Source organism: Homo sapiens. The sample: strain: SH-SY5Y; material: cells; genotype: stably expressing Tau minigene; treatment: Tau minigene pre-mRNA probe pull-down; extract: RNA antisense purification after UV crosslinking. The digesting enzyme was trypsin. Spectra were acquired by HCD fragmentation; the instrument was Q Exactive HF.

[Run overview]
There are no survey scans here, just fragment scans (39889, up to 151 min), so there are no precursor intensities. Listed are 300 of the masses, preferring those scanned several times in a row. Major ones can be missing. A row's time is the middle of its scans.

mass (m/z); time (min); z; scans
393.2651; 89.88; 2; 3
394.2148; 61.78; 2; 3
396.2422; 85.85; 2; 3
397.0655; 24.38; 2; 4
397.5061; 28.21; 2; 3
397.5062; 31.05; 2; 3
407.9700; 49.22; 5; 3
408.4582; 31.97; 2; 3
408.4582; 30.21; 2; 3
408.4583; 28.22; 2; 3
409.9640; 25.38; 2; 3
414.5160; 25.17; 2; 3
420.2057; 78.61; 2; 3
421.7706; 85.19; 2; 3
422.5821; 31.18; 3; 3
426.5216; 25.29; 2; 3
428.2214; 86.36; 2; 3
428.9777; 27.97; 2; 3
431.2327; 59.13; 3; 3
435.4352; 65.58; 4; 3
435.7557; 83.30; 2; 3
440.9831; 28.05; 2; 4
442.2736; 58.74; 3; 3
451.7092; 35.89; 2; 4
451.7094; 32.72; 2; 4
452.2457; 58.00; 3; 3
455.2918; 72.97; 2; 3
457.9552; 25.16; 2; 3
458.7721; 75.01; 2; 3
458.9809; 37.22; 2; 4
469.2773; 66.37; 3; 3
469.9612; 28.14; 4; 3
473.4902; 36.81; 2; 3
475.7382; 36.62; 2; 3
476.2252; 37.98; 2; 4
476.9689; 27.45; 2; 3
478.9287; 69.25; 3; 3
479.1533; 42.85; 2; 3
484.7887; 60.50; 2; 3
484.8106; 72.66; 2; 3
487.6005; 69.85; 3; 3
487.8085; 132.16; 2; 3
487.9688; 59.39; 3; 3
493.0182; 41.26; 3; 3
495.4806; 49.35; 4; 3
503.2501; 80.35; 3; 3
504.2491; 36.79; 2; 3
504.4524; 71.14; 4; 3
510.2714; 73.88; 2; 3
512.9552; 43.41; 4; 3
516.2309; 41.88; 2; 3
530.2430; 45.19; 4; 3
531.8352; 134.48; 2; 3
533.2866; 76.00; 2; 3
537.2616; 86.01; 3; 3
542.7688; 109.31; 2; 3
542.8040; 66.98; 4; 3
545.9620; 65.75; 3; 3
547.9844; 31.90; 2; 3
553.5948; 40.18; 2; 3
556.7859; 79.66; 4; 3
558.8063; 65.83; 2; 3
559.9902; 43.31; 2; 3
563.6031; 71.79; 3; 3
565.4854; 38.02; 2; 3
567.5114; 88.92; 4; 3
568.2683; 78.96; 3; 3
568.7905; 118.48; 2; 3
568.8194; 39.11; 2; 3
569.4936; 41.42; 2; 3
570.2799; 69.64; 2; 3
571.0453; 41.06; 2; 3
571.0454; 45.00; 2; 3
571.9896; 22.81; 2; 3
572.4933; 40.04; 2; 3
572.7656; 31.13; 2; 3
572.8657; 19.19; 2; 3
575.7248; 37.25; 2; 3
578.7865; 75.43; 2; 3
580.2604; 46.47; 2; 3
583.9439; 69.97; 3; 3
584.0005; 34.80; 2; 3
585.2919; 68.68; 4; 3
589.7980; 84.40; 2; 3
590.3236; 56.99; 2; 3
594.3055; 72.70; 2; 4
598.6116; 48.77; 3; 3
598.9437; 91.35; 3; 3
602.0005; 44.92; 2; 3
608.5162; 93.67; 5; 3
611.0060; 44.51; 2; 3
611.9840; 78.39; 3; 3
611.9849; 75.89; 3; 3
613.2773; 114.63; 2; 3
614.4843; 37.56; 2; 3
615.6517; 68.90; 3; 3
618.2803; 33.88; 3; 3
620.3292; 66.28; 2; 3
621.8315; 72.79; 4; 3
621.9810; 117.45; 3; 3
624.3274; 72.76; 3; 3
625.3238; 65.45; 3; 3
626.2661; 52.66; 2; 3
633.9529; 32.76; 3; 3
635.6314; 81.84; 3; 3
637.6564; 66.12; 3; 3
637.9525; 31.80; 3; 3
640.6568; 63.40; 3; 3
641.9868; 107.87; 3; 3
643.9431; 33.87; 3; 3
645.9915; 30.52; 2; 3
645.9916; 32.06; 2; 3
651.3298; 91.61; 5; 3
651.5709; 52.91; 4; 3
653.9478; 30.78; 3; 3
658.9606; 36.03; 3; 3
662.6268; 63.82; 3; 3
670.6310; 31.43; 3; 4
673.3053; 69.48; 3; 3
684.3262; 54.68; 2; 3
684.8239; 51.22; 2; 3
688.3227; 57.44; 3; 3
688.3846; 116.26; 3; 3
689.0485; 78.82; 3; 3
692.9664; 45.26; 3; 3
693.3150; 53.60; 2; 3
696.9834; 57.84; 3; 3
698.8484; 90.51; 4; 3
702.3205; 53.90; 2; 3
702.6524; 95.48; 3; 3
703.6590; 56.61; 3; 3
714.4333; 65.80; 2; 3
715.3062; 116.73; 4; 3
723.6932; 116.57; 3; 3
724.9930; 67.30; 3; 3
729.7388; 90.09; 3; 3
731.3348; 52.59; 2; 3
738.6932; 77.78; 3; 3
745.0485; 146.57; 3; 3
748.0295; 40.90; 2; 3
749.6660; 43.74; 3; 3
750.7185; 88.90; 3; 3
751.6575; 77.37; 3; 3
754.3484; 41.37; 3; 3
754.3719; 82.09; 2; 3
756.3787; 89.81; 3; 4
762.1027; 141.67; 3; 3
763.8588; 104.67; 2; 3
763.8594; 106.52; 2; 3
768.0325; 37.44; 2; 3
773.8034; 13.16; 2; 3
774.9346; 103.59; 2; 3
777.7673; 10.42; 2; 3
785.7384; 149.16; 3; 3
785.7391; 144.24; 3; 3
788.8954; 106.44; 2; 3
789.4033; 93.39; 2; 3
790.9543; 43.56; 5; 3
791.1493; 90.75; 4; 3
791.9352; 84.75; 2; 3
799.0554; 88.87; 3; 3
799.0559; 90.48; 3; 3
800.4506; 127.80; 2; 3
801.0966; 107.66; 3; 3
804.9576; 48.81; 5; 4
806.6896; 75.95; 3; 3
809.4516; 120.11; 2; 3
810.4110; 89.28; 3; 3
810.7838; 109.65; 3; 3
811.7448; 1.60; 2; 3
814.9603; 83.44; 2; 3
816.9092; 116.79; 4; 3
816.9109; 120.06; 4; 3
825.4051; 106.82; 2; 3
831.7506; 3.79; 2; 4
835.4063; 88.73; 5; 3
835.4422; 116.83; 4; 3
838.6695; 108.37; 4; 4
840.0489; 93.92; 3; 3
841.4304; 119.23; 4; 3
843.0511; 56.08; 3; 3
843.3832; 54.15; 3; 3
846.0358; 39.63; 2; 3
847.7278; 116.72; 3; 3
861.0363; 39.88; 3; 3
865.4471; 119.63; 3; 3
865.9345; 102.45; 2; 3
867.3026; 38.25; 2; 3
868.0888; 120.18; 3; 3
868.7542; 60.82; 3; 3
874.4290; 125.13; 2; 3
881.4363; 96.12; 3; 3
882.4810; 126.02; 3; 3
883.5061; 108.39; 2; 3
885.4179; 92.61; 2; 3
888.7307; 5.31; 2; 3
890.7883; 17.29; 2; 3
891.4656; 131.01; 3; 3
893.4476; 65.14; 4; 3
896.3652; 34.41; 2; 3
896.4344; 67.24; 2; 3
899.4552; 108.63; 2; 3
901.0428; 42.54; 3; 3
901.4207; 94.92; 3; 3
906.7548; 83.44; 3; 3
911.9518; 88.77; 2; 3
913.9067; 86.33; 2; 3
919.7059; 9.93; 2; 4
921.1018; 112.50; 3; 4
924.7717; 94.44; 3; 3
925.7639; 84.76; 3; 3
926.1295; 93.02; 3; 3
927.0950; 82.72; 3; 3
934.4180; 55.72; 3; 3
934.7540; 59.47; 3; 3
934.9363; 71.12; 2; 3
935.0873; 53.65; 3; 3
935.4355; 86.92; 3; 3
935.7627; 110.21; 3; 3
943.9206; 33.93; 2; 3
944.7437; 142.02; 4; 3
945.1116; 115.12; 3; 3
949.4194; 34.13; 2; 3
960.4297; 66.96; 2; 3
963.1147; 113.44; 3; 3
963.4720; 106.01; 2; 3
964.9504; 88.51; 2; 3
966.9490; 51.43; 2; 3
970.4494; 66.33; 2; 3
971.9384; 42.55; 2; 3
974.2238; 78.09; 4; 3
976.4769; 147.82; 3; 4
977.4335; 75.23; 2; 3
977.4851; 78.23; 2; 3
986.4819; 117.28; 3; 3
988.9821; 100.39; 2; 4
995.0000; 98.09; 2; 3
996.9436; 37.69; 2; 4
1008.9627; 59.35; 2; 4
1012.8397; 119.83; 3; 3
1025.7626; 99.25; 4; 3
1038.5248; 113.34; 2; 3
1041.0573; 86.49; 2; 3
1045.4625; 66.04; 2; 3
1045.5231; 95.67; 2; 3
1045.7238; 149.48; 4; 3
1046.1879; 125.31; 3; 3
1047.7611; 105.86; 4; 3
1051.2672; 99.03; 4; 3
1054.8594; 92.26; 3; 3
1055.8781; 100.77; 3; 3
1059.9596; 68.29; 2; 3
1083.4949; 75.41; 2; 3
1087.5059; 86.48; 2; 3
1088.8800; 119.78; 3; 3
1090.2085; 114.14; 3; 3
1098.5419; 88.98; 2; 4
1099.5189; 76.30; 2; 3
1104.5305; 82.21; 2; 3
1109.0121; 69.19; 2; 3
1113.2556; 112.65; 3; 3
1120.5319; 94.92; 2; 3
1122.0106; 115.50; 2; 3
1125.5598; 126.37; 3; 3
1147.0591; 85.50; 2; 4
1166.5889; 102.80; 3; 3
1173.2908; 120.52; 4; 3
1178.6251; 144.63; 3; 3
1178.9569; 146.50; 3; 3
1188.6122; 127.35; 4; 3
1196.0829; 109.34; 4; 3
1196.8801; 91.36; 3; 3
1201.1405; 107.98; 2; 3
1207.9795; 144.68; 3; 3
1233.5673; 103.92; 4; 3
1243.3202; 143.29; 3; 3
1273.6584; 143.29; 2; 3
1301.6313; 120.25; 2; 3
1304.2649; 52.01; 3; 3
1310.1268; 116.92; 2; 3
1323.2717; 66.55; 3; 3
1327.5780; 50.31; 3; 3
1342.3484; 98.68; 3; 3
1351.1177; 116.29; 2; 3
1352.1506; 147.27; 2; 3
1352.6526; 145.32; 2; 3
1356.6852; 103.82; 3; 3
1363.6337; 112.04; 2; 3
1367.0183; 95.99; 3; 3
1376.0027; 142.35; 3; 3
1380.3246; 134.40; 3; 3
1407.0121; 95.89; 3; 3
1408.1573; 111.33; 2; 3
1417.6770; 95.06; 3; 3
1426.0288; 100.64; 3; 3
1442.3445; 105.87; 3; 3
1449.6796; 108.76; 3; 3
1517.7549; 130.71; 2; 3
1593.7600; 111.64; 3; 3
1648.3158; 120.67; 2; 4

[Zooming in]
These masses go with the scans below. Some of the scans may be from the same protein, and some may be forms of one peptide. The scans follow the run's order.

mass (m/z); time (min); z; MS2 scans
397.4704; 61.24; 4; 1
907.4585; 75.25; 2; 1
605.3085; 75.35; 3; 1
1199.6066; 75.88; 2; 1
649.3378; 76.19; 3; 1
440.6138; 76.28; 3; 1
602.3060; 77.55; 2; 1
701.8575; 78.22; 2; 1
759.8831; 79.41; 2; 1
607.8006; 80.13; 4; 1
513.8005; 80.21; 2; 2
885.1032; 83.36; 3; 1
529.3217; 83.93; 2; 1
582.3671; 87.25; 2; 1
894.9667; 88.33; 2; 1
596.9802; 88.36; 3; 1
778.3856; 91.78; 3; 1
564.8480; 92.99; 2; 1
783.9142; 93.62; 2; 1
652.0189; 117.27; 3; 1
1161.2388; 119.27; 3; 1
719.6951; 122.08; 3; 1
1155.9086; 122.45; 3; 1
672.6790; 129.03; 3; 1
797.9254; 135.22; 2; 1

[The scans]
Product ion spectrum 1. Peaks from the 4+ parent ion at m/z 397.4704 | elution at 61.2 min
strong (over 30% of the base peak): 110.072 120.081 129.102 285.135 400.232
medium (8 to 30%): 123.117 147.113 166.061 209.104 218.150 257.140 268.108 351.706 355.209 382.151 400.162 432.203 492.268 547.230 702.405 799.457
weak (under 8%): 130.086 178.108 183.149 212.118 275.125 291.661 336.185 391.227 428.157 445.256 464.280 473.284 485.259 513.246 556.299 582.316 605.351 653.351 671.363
Call: FHFDIKPPLHHAK (confidence 99%)
Protein: tRNA N6-adenosine threonylcarbamoyltransferase, mitochondrial (OSGEPL1, Q9H4B0)
Marked peaks: 110.072 -> imm H, 120.081 -> imm F, 129.102 -> y1-H2O, 130.086 -> y1-NH3, 147.113 -> y1, 178.108 -> y3++, 209.104 -> internal HA, 218.150 -> y2, 257.140 -> a2, 275.125 -> internal HH, 285.135 -> b2, 351.706 -> y6++, 355.209 -> y3, 400.162 -> internal HFD, 400.232 -> y7++, 432.203 -> b3, 445.256 -> internal PPLH, 464.280 -> y8++, 485.259 -> internal PLHH, 492.268 -> y4, 513.246 -> internal HFDI, 547.230 -> b4, 556.299 -> internal PLHHA, 582.316 -> internal PPLHH, 605.351 -> y5, 653.351 -> internal PPLHHA, 702.405 -> y6, 799.457 -> y7

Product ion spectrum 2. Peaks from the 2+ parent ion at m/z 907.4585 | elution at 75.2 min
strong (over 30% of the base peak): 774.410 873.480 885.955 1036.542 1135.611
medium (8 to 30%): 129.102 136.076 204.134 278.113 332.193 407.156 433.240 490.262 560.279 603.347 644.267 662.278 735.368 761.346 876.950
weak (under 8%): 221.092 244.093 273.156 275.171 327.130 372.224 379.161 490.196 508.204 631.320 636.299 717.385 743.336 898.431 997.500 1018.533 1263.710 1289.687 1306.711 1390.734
Call: YGGETK[+43.0058]VYVGNLGTGAGK (confidence 90%)
Protein: Serine/arginine-rich splicing factor 7 (SRSF7, Q16629)
Marked peaks: 129.102 -> y1-H2O, 136.076 -> imm Y, 204.134 -> y2, 221.092 -> b2, 244.093 -> internal GGE, 273.156 -> internal TK[+43.0058], 275.171 -> y3, 278.113 -> b3, 332.193 -> y4, 372.224 -> internal TK[+43.0058]V, 379.161 -> a4, 407.156 -> b4, 433.240 -> y5, 490.196 -> b5-H2O, 490.262 -> y6, 508.204 -> b5, 603.347 -> y7, 662.278 -> b6-NH3, 717.385 -> y8, 761.346 -> b7-NH3, 774.410 -> y9, 873.480 -> y10, 1018.533 -> y11-H2O, 1036.542 -> y11, 1135.611 -> y12, 1289.687 -> y13-NH3, 1306.711 -> y13, 1390.734 -> y14-NH3

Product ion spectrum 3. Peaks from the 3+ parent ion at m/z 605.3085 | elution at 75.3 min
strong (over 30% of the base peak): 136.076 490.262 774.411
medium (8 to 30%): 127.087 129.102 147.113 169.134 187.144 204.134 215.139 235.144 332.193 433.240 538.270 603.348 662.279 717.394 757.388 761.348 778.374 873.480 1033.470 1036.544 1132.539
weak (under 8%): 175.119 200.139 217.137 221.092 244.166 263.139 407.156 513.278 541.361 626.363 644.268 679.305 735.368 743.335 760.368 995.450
Same neutral mass as scan 2, at another charge and at about the same time. The peaks in common include scan 2's y4, y5, y6, y7, y8, y9, y10 and y11.
Call: YGGETK[+43.0058]VYVGNLGTGAGK (confidence 90%)
Protein: Serine/arginine-rich splicing factor 7 (SRSF7, Q16629)
Marked peaks: 129.102 -> y1-H2O, 136.076 -> imm Y, 147.113 -> y1, 204.134 -> y2, 221.092 -> b2, 235.144 -> internal VY-CO, 263.139 -> internal VY, 332.193 -> y4, 407.156 -> b4, 433.240 -> y5, 490.262 -> y6, 603.348 -> y7, 662.279 -> b6-NH3, 679.305 -> b6, 717.394 -> y8, 757.388 -> y9-NH3, 760.368 -> b7-H2O, 761.348 -> b7-NH3, 774.411 -> y9, 778.374 -> b7, 873.480 -> y10, 1036.544 -> y11

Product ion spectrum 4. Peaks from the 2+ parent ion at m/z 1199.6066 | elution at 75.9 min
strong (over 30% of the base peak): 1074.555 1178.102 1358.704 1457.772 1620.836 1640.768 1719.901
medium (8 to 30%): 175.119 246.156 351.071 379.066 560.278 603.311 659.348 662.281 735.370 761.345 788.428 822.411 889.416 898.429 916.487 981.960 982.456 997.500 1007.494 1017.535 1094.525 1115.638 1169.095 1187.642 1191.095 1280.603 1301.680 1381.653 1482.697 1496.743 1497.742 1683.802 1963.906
Against scan 3, the neutral mass is about 584.29 Da heavier. Moved by the same mass: that scan's y2 to 788.428 (y7 here), y4 to 916.487 (y9 here), y5 to 1017.535 (y10 here), y6 to 1074.555 (y11 here), y7 to 1187.642 (y12 here).
Call: YGGETK[+43.0058]VYVGNLGTGAGKGELER (confidence 85%) / [+43.0058]-YGGETKVYVGNLGTGAGKGELER (confidence 5%)
Protein: Serine/arginine-rich splicing factor 7 (SRSF7, Q16629)
Marked peaks under the best match: 175.119 -> y1, 603.311 -> y5, 662.281 -> b6-NH3, 761.345 -> b7-NH3, 788.428 -> y7, 916.487 -> y9, 1017.535 -> y10, 1074.555 -> y11, 1187.642 -> y12, 1191.095 -> precursor-NH3++, 1301.680 -> y13, 1358.704 -> y14, 1457.772 -> y15, 1620.836 -> y16, 1719.901 -> y17

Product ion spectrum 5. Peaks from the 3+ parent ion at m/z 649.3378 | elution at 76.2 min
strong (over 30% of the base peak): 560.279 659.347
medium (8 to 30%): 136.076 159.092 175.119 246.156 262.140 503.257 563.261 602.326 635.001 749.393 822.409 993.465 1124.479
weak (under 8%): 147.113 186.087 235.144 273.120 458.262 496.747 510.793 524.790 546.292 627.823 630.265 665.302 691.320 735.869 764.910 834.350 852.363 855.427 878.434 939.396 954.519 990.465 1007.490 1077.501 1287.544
Call: RPEK[+43.0058]VIGMHYFSPVDK (confidence 30%) / [+43.0058]-RPEKVIGMHYFSPVDK (confidence 5%)
Protein: Trifunctional enzyme subunit alpha, mitochondrial (HADHA, P40939), if the peptide is right
Marked peaks under the best match: 136.076 -> imm Y, 147.113 -> y1, 262.140 -> y2, 458.262 -> y4, 496.747 -> y8++, 546.292 -> b9++, 627.823 -> b10++, 735.869 -> b12-H2O++, 855.427 -> y7, 954.519 -> b8

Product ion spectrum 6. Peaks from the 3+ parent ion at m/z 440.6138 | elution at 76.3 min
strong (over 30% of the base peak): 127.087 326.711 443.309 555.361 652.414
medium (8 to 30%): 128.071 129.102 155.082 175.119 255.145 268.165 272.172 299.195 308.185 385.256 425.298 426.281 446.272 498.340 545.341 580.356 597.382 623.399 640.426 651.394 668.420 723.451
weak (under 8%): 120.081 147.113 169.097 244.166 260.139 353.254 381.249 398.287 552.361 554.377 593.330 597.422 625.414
Call: RVGLK[+43.0058]APGIIPR (confidence 85%)
Protein: ATP synthase F(1) complex subunit alpha, mitochondrial (ATP5F1A, P25705)
Marked peaks: 120.081 -> b2-NH3++, 127.087 -> internal PG-CO, 155.082 -> internal PG, 169.097 -> internal AP, 175.119 -> y1, 255.145 -> y2-NH3, 268.165 -> internal PGI, 272.172 -> y2, 299.195 -> b5++, 326.711 -> y6++, 381.249 -> internal PGII, 385.256 -> y3, 398.287 -> a4, 426.281 -> b4, 498.340 -> y4, 555.361 -> y5, 580.356 -> b5-NH3, 597.382 -> b5, 640.426 -> a6, 651.394 -> b6-NH3, 652.414 -> y6, 668.420 -> b6, 723.451 -> y7

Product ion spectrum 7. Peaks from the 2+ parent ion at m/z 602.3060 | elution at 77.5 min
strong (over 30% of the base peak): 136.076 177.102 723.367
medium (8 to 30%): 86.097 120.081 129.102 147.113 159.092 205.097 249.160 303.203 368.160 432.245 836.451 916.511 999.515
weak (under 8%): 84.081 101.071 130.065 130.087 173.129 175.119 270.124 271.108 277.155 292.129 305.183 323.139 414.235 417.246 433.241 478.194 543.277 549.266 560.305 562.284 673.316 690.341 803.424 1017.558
Call: GFYIYQEGVK (confidence 99%)
Protein: Trifunctional enzyme subunit alpha, mitochondrial (HADHA, P40939)
Marked peaks: 84.081 -> imm K-NH3, 86.097 -> imm L/I, 101.071 -> imm Q, 120.081 -> imm F, 129.102 -> y1-H2O, 130.087 -> y1-NH3, 136.076 -> imm Y, 147.113 -> y1, 177.102 -> a2, 205.097 -> b2, 249.160 -> internal YI-CO, 277.155 -> internal YI, 292.129 -> internal YQ, 303.203 -> y3, 368.160 -> b3, 414.235 -> y4-H2O, 432.245 -> y4, 478.194 -> internal YQEG, 543.277 -> y5-NH3, 560.305 -> y5, 723.367 -> y6, 836.451 -> y7, 999.515 -> y8

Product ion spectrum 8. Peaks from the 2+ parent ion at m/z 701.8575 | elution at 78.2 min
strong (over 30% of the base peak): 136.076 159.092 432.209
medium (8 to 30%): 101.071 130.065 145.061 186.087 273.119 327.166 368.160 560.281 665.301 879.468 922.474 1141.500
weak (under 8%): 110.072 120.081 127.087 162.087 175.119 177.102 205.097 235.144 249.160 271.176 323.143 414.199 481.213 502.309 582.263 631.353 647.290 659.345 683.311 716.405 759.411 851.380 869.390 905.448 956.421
Compared with scan 7, this peptide measures about 199.10 Da heavier. Recurring here: that scan's b2 and b3. Shifted by that mass: scan 7's y3 to 502.309 (y4 here), y4 to 631.353 (y5 here), y5 to 759.411 (y6 here), y6 to 922.474 (y7 here).
Call: GFYIYQEGVK[+43.0058]R (confidence 85%)
Protein: Trifunctional enzyme subunit alpha, mitochondrial (HADHA, P40939)
Marked peaks: 101.071 -> imm Q, 120.081 -> imm F, 136.076 -> imm Y, 175.119 -> y1, 177.102 -> a2, 205.097 -> b2, 368.160 -> b3, 414.199 -> internal QEGV, 502.309 -> y4, 631.353 -> y5, 759.411 -> y6, 905.448 -> y7-NH3, 922.474 -> y7

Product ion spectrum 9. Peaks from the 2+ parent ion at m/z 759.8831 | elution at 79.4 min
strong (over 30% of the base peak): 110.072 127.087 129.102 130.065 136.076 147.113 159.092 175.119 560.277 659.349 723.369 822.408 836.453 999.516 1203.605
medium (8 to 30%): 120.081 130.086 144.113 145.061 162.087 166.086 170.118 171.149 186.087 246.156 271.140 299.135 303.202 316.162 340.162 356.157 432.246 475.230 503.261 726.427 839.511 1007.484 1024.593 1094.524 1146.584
Relative to scan 7, the neutral mass is about 315.15 Da heavier. Recurring here: scan 7's y1, y3, y4, y6, y7 and y8.
Call: SGK[+43.0058]GFYIYQEGVK (confidence 90%)
Protein: Trifunctional enzyme subunit alpha, mitochondrial (HADHA, P40939)
Marked peaks: 120.081 -> imm F, 129.102 -> y1-H2O, 130.086 -> y1-NH3, 136.076 -> imm Y, 145.061 -> b2, 147.113 -> y1, 299.135 -> b3-NH3, 303.202 -> y3, 316.162 -> b3, 356.157 -> b4-NH3, 432.246 -> y4, 723.369 -> y6, 836.453 -> y7, 999.516 -> y8, 1146.584 -> y9, 1203.605 -> y10

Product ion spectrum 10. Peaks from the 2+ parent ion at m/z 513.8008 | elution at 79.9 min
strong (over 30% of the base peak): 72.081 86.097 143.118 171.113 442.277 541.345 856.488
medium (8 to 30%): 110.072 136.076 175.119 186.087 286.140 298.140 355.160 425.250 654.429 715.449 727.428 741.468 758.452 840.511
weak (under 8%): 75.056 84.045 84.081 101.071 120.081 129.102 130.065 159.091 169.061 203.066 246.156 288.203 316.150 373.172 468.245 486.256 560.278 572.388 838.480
Call: AVDSLVPIGR (confidence 99%)
Protein: ATP synthase F(1) complex subunit alpha, mitochondrial (ATP5F1A, P25705)
Marked peaks: 72.081 -> imm V, 86.097 -> imm L/I, 143.118 -> a2, 171.113 -> b2, 175.119 -> y1, 203.066 -> internal DS, 286.140 -> b3, 298.140 -> internal DSL-H2O, 316.150 -> internal DSL, 355.160 -> b4-H2O, 373.172 -> b4, 425.250 -> y4-NH3, 442.277 -> y4, 468.245 -> b5-H2O, 486.256 -> b5, 541.345 -> y5, 654.429 -> y6, 741.468 -> y7, 838.480 -> y8-H2O, 856.488 -> y8

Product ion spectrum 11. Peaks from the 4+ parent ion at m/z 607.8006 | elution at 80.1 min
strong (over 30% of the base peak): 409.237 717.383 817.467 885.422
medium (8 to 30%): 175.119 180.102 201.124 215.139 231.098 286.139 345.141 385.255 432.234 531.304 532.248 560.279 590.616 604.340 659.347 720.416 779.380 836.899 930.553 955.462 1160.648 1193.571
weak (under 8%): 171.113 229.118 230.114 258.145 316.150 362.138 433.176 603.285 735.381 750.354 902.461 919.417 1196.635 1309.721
Call: IM[+15.9949]GLDLPDGGHLTHGYMSDVKR (confidence 90%)
Protein: Serine hydroxymethyltransferase, mitochondrial (SHMT2, P34897)
Marked peaks: 175.119 -> y1, 286.139 -> internal GLD, 385.255 -> y3-NH3, 433.176 -> internal M[+15.9949]GLD, 590.616 -> y16+++, 604.340 -> y5, 659.347 -> b6, 735.381 -> y6, 779.380 -> y14++, 836.899 -> y15++, 885.422 -> y16++, 955.462 -> y8, 1193.571 -> y10

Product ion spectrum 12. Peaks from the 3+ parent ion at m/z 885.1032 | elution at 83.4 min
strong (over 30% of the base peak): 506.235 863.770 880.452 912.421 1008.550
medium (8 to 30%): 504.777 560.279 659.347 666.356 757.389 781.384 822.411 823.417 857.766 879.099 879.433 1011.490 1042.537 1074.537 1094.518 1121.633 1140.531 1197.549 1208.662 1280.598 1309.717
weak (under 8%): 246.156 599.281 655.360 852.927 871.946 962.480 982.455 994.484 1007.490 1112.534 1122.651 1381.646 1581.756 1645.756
Call: [+42.0106]-SYGRPPPDVEGM[+15.9949]TSLKVDNLTYR (confidence 99%)
Protein: Serine/arginine-rich splicing factor 2 (SRSF2, Q01130)
Marked peaks: 504.777 -> y8++, 506.235 -> b4, 599.281 -> b11++, 655.360 -> y11++, 666.356 -> y5, 757.389 -> y13++, 781.384 -> y6, 863.770 -> precursor-CH4SO+++, 879.099 -> precursor-H2O+++, 879.433 -> precursor-NH3+++, 880.452 -> y7, 912.421 -> b8, 994.484 -> b18++, 1008.550 -> y8, 1011.490 -> b9, 1042.537 -> y19-CH4SO++, 1074.537 -> y19++, 1112.534 -> a10, 1121.633 -> y9, 1140.531 -> b10, 1197.549 -> b11, 1208.662 -> y10, 1280.598 -> b12-CH4SO, 1309.717 -> y11, 1381.646 -> b13-CH4SO, 1581.756 -> b15-CH4SO, 1645.756 -> b15

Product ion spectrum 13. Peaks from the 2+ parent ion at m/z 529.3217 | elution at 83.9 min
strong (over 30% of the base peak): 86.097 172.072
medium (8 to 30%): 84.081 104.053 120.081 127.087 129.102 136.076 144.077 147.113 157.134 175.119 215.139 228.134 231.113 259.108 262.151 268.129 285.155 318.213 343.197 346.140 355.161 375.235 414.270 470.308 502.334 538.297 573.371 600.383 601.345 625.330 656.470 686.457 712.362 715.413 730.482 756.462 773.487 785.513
Call: NGLSLAALK[+43.0058]K (confidence 90%)
Protein: Histone H1.5 (H1-5, P16401)
Marked peaks: 84.081 -> imm K-NH3, 86.097 -> imm L/I, 129.102 -> y1-H2O, 144.077 -> a2, 147.113 -> y1, 172.072 -> b2, 268.129 -> b3-NH3, 285.155 -> b3, 318.213 -> y2, 343.197 -> internal SLAA, 355.161 -> b4-NH3, 414.270 -> y3-NH3, 502.334 -> y4, 538.297 -> b6-H2O, 573.371 -> y5, 686.457 -> y6, 756.462 -> y7-NH3, 773.487 -> y7

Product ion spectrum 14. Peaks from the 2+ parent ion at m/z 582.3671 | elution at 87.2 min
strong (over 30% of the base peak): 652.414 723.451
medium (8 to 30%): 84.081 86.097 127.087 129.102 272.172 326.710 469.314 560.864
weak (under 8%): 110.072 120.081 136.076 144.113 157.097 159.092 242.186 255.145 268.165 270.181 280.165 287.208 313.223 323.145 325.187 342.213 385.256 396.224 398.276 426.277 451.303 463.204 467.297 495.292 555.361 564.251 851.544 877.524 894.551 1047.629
Against scan 6, the neutral mass is about 156.10 Da lighter. Shared peaks include that scan's y2, y3, y5, y6, y6++ and y7. Shifted by that mass: that scan's b4 to 270.181 (b3 here).
Call: VGLK[+43.0058]APGIIPR (confidence 90%)
Protein: ATP synthase F(1) complex subunit alpha, mitochondrial (ATP5F1A, P25705)
Marked peaks: 86.097 -> imm L/I, 129.102 -> a2, 157.097 -> b2, 242.186 -> a3, 255.145 -> y2-NH3, 268.165 -> internal PGI, 270.181 -> b3, 272.172 -> y2, 325.187 -> b7-NH3++, 326.710 -> y6++, 342.213 -> internal GLK[+43.0058], 385.256 -> y3, 495.292 -> b5-NH3, 555.361 -> y5, 652.414 -> y6, 723.451 -> y7, 877.524 -> y8-NH3, 894.551 -> y8, 1047.629 -> y10-NH3

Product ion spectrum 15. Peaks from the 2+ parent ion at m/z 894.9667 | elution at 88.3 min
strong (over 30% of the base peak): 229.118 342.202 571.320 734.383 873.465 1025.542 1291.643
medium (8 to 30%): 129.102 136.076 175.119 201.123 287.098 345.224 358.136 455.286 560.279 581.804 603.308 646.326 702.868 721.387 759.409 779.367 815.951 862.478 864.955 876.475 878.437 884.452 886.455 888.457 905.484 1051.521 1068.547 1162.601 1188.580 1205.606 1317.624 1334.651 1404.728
Call: DILIEHYK[+43.0058]YPEGIR (confidence 90%)
Protein: 5'-nucleotidase domain-containing protein 2 (NT5DC2, Q9H857)
Marked peaks: 136.076 -> imm Y, 175.119 -> y1, 201.123 -> a2, 229.118 -> b2, 342.202 -> b3, 345.224 -> y3, 455.286 -> b4, 571.320 -> y5, 603.308 -> y9++, 721.387 -> b6, 734.383 -> y6, 884.452 -> b7, 886.455 -> precursor-NH3++, 888.457 -> y7-NH3, 905.484 -> y7, 1051.521 -> y8-NH3, 1068.547 -> y8, 1188.580 -> y9-NH3, 1205.606 -> y9, 1317.624 -> y10-NH3, 1334.651 -> y10

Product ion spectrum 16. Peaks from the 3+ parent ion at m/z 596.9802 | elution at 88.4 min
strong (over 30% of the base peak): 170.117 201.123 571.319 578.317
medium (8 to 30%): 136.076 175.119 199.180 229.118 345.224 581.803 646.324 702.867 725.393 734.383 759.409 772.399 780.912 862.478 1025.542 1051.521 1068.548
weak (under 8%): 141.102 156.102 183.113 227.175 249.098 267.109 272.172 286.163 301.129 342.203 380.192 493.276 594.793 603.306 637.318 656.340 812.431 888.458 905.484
Call: DILIEHYK[+43.0058]YPEGIR (confidence 35%) / [+43.0058]-DILIEHYKYPEGIR (confidence 5%)
Protein: 5'-nucleotidase domain-containing protein 2 (NT5DC2, Q9H857), if the peptide is right
Marked peaks under the best match: 136.076 -> imm Y, 175.119 -> y1, 199.180 -> internal IL-CO, 201.123 -> a2, 227.175 -> internal IL, 229.118 -> b2, 249.098 -> internal EH-H2O, 267.109 -> internal EH, 286.163 -> y5++, 301.129 -> internal HY, 342.203 -> b3, 345.224 -> y3, 380.192 -> internal IEH, 493.276 -> internal LIEH, 571.319 -> y5, 594.793 -> y9-NH3++, 603.306 -> y9++, 734.383 -> y6, 772.399 -> y12-NH3++, 780.912 -> y12++, 888.458 -> y7-NH3, 905.484 -> y7, 1051.521 -> y8-NH3, 1068.548 -> y8

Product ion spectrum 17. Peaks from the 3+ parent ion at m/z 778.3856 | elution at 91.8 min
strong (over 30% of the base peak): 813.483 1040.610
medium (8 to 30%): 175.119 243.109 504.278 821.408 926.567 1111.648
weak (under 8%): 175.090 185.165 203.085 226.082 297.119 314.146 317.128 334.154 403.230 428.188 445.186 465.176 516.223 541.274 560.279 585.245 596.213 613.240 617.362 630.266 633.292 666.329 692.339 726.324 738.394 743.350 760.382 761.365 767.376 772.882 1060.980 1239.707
Call: KYWDVPPPGFEHITPMQYK (confidence 60%)
Protein: Splicing factor U2AF 65 kDa subunit (U2AF2, P26368), if the peptide is right
Marked peaks: 666.329 -> y5, 692.339 -> b5, 767.376 -> y6, 772.882 -> y13++, 821.408 -> y14++

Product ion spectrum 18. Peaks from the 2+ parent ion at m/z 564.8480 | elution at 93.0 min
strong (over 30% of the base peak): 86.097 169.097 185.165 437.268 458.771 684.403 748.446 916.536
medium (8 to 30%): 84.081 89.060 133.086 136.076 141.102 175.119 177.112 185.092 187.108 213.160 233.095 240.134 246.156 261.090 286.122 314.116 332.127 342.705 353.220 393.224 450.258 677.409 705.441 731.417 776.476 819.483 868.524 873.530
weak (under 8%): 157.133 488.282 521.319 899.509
Call: VIPAALK[+43.0058]AFR (confidence 40%)
Protein: Haloacid dehalogenase-like hydrolase domain-containing 5 (HDHD5, Q9BXW7), if the peptide is right
Marked peaks: 86.097 -> imm L/I, 175.119 -> y1, 185.165 -> a2, 213.160 -> b2, 240.134 -> internal PAA, 353.220 -> internal IPAA, 393.224 -> y3, 450.258 -> y8-NH3++, 458.771 -> y8++, 677.409 -> y5, 731.417 -> y6-NH3, 748.446 -> y6, 819.483 -> y7, 899.509 -> y8-NH3, 916.536 -> y8

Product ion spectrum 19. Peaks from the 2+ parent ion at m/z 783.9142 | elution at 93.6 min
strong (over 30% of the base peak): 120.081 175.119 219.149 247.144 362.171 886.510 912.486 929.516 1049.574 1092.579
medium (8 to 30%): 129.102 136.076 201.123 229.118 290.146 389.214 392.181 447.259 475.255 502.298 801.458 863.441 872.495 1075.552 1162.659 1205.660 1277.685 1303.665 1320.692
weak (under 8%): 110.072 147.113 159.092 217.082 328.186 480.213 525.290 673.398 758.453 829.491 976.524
Call: FVDLYGAQK[+43.0058]IVDR (confidence 90%)
Protein: Trifunctional enzyme subunit alpha, mitochondrial (HADHA, P40939)
Marked peaks: 120.081 -> imm F, 136.076 -> imm Y, 175.119 -> y1, 201.123 -> internal DL-CO, 219.149 -> a2, 229.118 -> internal DL, 247.144 -> b2, 290.146 -> y2, 328.186 -> internal VDL, 362.171 -> b3, 389.214 -> y3, 392.181 -> internal DLY, 447.259 -> a4, 475.255 -> b4, 502.298 -> y4, 673.398 -> y5, 801.458 -> y6, 872.495 -> y7, 912.486 -> y8-NH3, 929.516 -> y8, 1075.552 -> y9-NH3, 1092.579 -> y9, 1205.660 -> y10, 1277.685 -> b11, 1303.665 -> y11-NH3, 1320.692 -> y11

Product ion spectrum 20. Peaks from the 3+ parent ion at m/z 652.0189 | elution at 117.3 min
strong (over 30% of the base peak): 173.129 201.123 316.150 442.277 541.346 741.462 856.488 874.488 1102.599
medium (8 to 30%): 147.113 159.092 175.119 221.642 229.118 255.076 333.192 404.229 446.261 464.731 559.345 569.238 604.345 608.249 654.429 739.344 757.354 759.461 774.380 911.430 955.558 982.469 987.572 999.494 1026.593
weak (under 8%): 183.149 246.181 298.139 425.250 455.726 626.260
Call: EPMQTGIK[+43.0058]AVDSLVPIGR (confidence 40%)
Protein: ATP synthase F(1) complex subunit alpha, mitochondrial (ATP5F1A, P25705), if the peptide is right
Marked peaks: 173.129 -> internal SL-CO, 175.119 -> y1, 201.123 -> internal SL, 221.642 -> y4++, 298.139 -> internal DSL-H2O, 316.150 -> internal DSL, 425.250 -> y4-NH3, 442.277 -> y4, 455.726 -> b8-H2O++, 464.731 -> b8++, 541.346 -> y5, 569.238 -> b5-H2O, 626.260 -> b6-H2O, 654.429 -> y6, 739.344 -> b7-H2O, 741.462 -> y7, 757.354 -> b7, 856.488 -> y8, 911.430 -> b8-NH3, 955.558 -> y9, 982.469 -> b9-NH3, 999.494 -> b9, 1026.593 -> y10

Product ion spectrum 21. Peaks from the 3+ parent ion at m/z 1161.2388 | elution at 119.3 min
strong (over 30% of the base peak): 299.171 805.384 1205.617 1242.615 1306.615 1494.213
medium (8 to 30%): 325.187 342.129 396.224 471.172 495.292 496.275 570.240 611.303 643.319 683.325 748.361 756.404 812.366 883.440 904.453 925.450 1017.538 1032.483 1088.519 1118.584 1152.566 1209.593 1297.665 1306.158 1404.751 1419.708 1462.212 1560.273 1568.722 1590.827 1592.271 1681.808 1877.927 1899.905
Call: GLQPVPDEEVIELYGGTQHIPLYQM[+15.9949]SGFYGK (confidence 90%)
Protein: 5'-nucleotidase domain-containing protein 2 (NT5DC2, Q9H857)
Marked peaks: 299.171 -> b3, 325.187 -> internal QPV, 342.129 -> internal PDE, 396.224 -> b4, 471.172 -> internal PDEE, 495.292 -> b5, 570.240 -> internal PDEEV, 683.325 -> internal PDEEVI, 1032.483 -> y9-CH4SO, 1209.593 -> y21++, 1242.615 -> y11-CH4SO, 1306.615 -> y11, 1419.708 -> y12, 1462.212 -> y26-CH4SO++, 1494.213 -> y26++, 1560.273 -> y28-CH4SO++, 1592.271 -> y28++, 1899.905 -> y17

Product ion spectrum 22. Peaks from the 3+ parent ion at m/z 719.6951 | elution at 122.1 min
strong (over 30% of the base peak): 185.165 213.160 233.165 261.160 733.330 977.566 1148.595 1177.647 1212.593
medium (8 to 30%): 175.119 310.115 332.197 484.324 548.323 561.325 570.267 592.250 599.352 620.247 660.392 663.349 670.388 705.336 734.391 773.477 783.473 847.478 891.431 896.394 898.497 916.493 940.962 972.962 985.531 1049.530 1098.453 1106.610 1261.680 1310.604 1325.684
Call: VLYFGDHLYSDLADLM[+15.9949]LR (confidence 99%)
Protein: 5'-nucleotidase domain-containing protein 2 (NT5DC2, Q9H857)
Marked peaks: 175.119 -> y1, 185.165 -> a2, 213.160 -> b2, 310.115 -> internal GDH, 484.324 -> y4-CH4SO, 548.323 -> y4, 599.352 -> y5-CH4SO, 663.349 -> y5, 670.388 -> y6-CH4SO, 734.391 -> y6, 783.473 -> y7-CH4SO, 847.478 -> y7, 891.431 -> y15++, 898.497 -> y8-CH4SO, 940.962 -> y16-CH4SO++, 972.962 -> y16++, 985.531 -> y9-CH4SO, 1049.530 -> y9, 1148.595 -> y10-CH4SO, 1212.593 -> y10, 1261.680 -> y11-CH4SO, 1310.604 -> b11, 1325.684 -> y11
Probable co-eluting peptide: LFAEGFLVTEIAK (2+, m/z 719.40): 261.160 -> b2, 332.197 -> b3, 561.325 -> y5, 660.392 -> y6, 773.477 -> y7, 977.566 -> y9, 1106.610 -> y10, 1177.647 -> y11

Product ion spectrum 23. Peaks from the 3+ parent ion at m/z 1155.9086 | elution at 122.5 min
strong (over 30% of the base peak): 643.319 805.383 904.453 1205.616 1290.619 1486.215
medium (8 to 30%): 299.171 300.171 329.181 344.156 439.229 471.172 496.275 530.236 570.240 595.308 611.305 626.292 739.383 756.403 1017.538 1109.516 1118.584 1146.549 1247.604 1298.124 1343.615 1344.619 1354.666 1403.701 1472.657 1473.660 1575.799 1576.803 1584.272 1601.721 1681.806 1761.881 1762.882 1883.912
Compared with scan 21, the neutral mass is about 15.99 Da lighter. Recurring here: scan 21's b3. Moved by the same mass, divided by the ion's charge: that scan's y11 to 1290.619, y12 to 1403.701, y17 to 1883.912, y26++ to 1486.215, y28++ to 1584.272.
Call: GLQPVPDEEVIELYGGTQHIPLYQMSGFYGK (confidence 60%)
Protein: 5'-nucleotidase domain-containing protein 2 (NT5DC2, Q9H857), if the peptide is right
Marked peaks: 299.171 -> b3, 344.156 -> internal GGTQ, 471.172 -> internal PDEE, 570.240 -> internal PDEEV, 1290.619 -> y11, 1403.701 -> y12, 1486.215 -> y26++, 1584.272 -> y28++, 1883.912 -> y17

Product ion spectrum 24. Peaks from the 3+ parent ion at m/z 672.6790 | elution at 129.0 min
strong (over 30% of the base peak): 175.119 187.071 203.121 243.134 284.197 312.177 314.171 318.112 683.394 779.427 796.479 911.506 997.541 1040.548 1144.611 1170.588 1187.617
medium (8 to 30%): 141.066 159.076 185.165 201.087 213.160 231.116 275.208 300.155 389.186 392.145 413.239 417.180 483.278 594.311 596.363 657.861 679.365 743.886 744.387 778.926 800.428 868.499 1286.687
Call: ADMVIEAVFEDLSLK[+43.0058]HR (confidence 90%)
Protein: Trifunctional enzyme subunit alpha, mitochondrial (HADHA, P40939)
Marked peaks: 159.076 -> a2, 175.119 -> y1, 185.165 -> internal VI-CO, 187.071 -> b2, 201.087 -> internal EA, 203.121 -> internal MV-CO, 213.160 -> internal VI, 231.116 -> internal MV, 243.134 -> internal IE, 300.155 -> internal EAV, 312.177 -> y2, 314.171 -> internal IEA, 318.112 -> b3, 389.186 -> a4, 392.145 -> internal FED, 413.239 -> internal VIEA, 417.180 -> b4, 483.278 -> y3, 594.311 -> y9++, 596.363 -> y4, 679.365 -> y11++, 683.394 -> y5, 743.886 -> y12++, 744.387 -> y12++ isotope, 796.479 -> y6, 800.428 -> y13++, 911.506 -> y7, 1040.548 -> y8, 1170.588 -> y9-NH3, 1187.617 -> y9, 1286.687 -> y10

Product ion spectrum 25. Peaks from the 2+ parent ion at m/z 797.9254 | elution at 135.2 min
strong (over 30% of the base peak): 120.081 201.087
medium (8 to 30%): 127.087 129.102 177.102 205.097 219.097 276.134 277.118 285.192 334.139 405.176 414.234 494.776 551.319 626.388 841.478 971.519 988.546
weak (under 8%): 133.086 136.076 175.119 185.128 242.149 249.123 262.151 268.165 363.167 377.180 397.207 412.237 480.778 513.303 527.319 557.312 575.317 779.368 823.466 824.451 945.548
Call: LK[+43.0058]EIVTNFLAGFEA (confidence 75%) / [+43.0058]-LKEIVTNFLAGFEA (confidence 15%)
Protein: ATP synthase F(1) complex subunit alpha, mitochondrial (ATP5F1A, P25705)
Marked peaks under the best match: 120.081 -> imm F, 177.102 -> internal GF-CO, 185.128 -> internal LA, 201.087 -> y2-H2O, 205.097 -> internal GF, 219.097 -> y2, 242.149 -> internal LAG, 249.123 -> internal FE-CO, 268.165 -> b2-NH3, 276.134 -> internal AGF, 277.118 -> internal FE, 285.192 -> b2, 334.139 -> internal GFE, 363.167 -> internal TNF, 397.207 -> b3-NH3, 405.176 -> y4-H2O, 412.237 -> b7-H2O++, 414.234 -> b3, 494.776 -> b8++, 513.303 -> internal K[+43.0058]EIV, 527.319 -> b4, 551.319 -> b9++, 626.388 -> b5, 823.466 -> b7-H2O, 824.451 -> b7-NH3, 841.478 -> b7, 971.519 -> b8-NH3, 988.546 -> b8

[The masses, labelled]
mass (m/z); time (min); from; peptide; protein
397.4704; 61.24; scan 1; FHFDIKPPLHHAK; OSGEPL1
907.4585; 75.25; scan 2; YGGETK[+43.0058]VYVGNLGTGAGK; SRSF7
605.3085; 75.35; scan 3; YGGETK[+43.0058]VYVGNLGTGAGK; SRSF7
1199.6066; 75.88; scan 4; YGGETK[+43.0058]VYVGNLGTGAGKGELER (site uncertain); SRSF7
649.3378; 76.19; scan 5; RPEK[+43.0058]VIGMHYFSPVDK (only a guess); HADHA, if the peptide is right
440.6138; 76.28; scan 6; RVGLK[+43.0058]APGIIPR; ATP5F1A
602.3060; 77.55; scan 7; GFYIYQEGVK; HADHA
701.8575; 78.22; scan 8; GFYIYQEGVK[+43.0058]R; HADHA
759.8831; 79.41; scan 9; SGK[+43.0058]GFYIYQEGVK; HADHA
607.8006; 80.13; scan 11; IM[+15.9949]GLDLPDGGHLTHGYMSDVKR; SHMT2
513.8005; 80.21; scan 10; AVDSLVPIGR; ATP5F1A
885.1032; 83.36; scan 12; [+42.0106]-SYGRPPPDVEGM[+15.9949]TSLKVDNLTYR; SRSF2
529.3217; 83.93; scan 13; NGLSLAALK[+43.0058]K; H1-5
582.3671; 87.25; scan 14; VGLK[+43.0058]APGIIPR; ATP5F1A
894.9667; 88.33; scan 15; DILIEHYK[+43.0058]YPEGIR; NT5DC2
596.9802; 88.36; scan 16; DILIEHYK[+43.0058]YPEGIR (only a guess); NT5DC2, if the peptide is right
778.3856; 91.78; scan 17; KYWDVPPPGFEHITPMQYK (uncertain); U2AF2, if the peptide is right
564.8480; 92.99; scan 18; VIPAALK[+43.0058]AFR (only a guess); HDHD5, if the peptide is right
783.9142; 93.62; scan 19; FVDLYGAQK[+43.0058]IVDR; HADHA
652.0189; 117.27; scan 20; EPMQTGIK[+43.0058]AVDSLVPIGR (only a guess); ATP5F1A, if the peptide is right
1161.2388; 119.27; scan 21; GLQPVPDEEVIELYGGTQHIPLYQM[+15.9949]SGFYGK; NT5DC2
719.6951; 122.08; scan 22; VLYFGDHLYSDLADLM[+15.9949]LR; NT5DC2
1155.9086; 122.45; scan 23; GLQPVPDEEVIELYGGTQHIPLYQMSGFYGK (uncertain); NT5DC2, if the peptide is right
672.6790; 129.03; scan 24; ADMVIEAVFEDLSLK[+43.0058]HR; HADHA
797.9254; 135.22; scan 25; LK[+43.0058]EIVTNFLAGFEA (site uncertain); ATP5F1A

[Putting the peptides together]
- Scans 2, 3 and 4: 2 peptides of Serine/arginine-rich splicing factor 7 (SRSF7, Q16629). These scans cover residues 7-29 of its 238 residues.
- Scans 6, 10, 14 and 25: 4 peptides of ATP synthase F(1) complex subunit alpha, mitochondrial (ATP5F1A, P25705). These scans cover residues 171-182, 195-204 and 540-553 of its 553 residues. Scan 20 may belong here too.
- Scans 7, 8, 9, 19 and 24: 5 peptides of Trifunctional enzyme subunit alpha, mitochondrial (HADHA, P40939). These scans cover residues 441-457, 632-645 and 720-732 of its 763 residues. Scan 5 may belong here too.
- Scans 15, 21 and 22: 3 peptides of 5'-nucleotidase domain-containing protein 2 (NT5DC2, Q9H857). These scans cover residues 95-108, 147-177 and 353-370 of its 520 residues. Scans 16 and 23 may belong here too.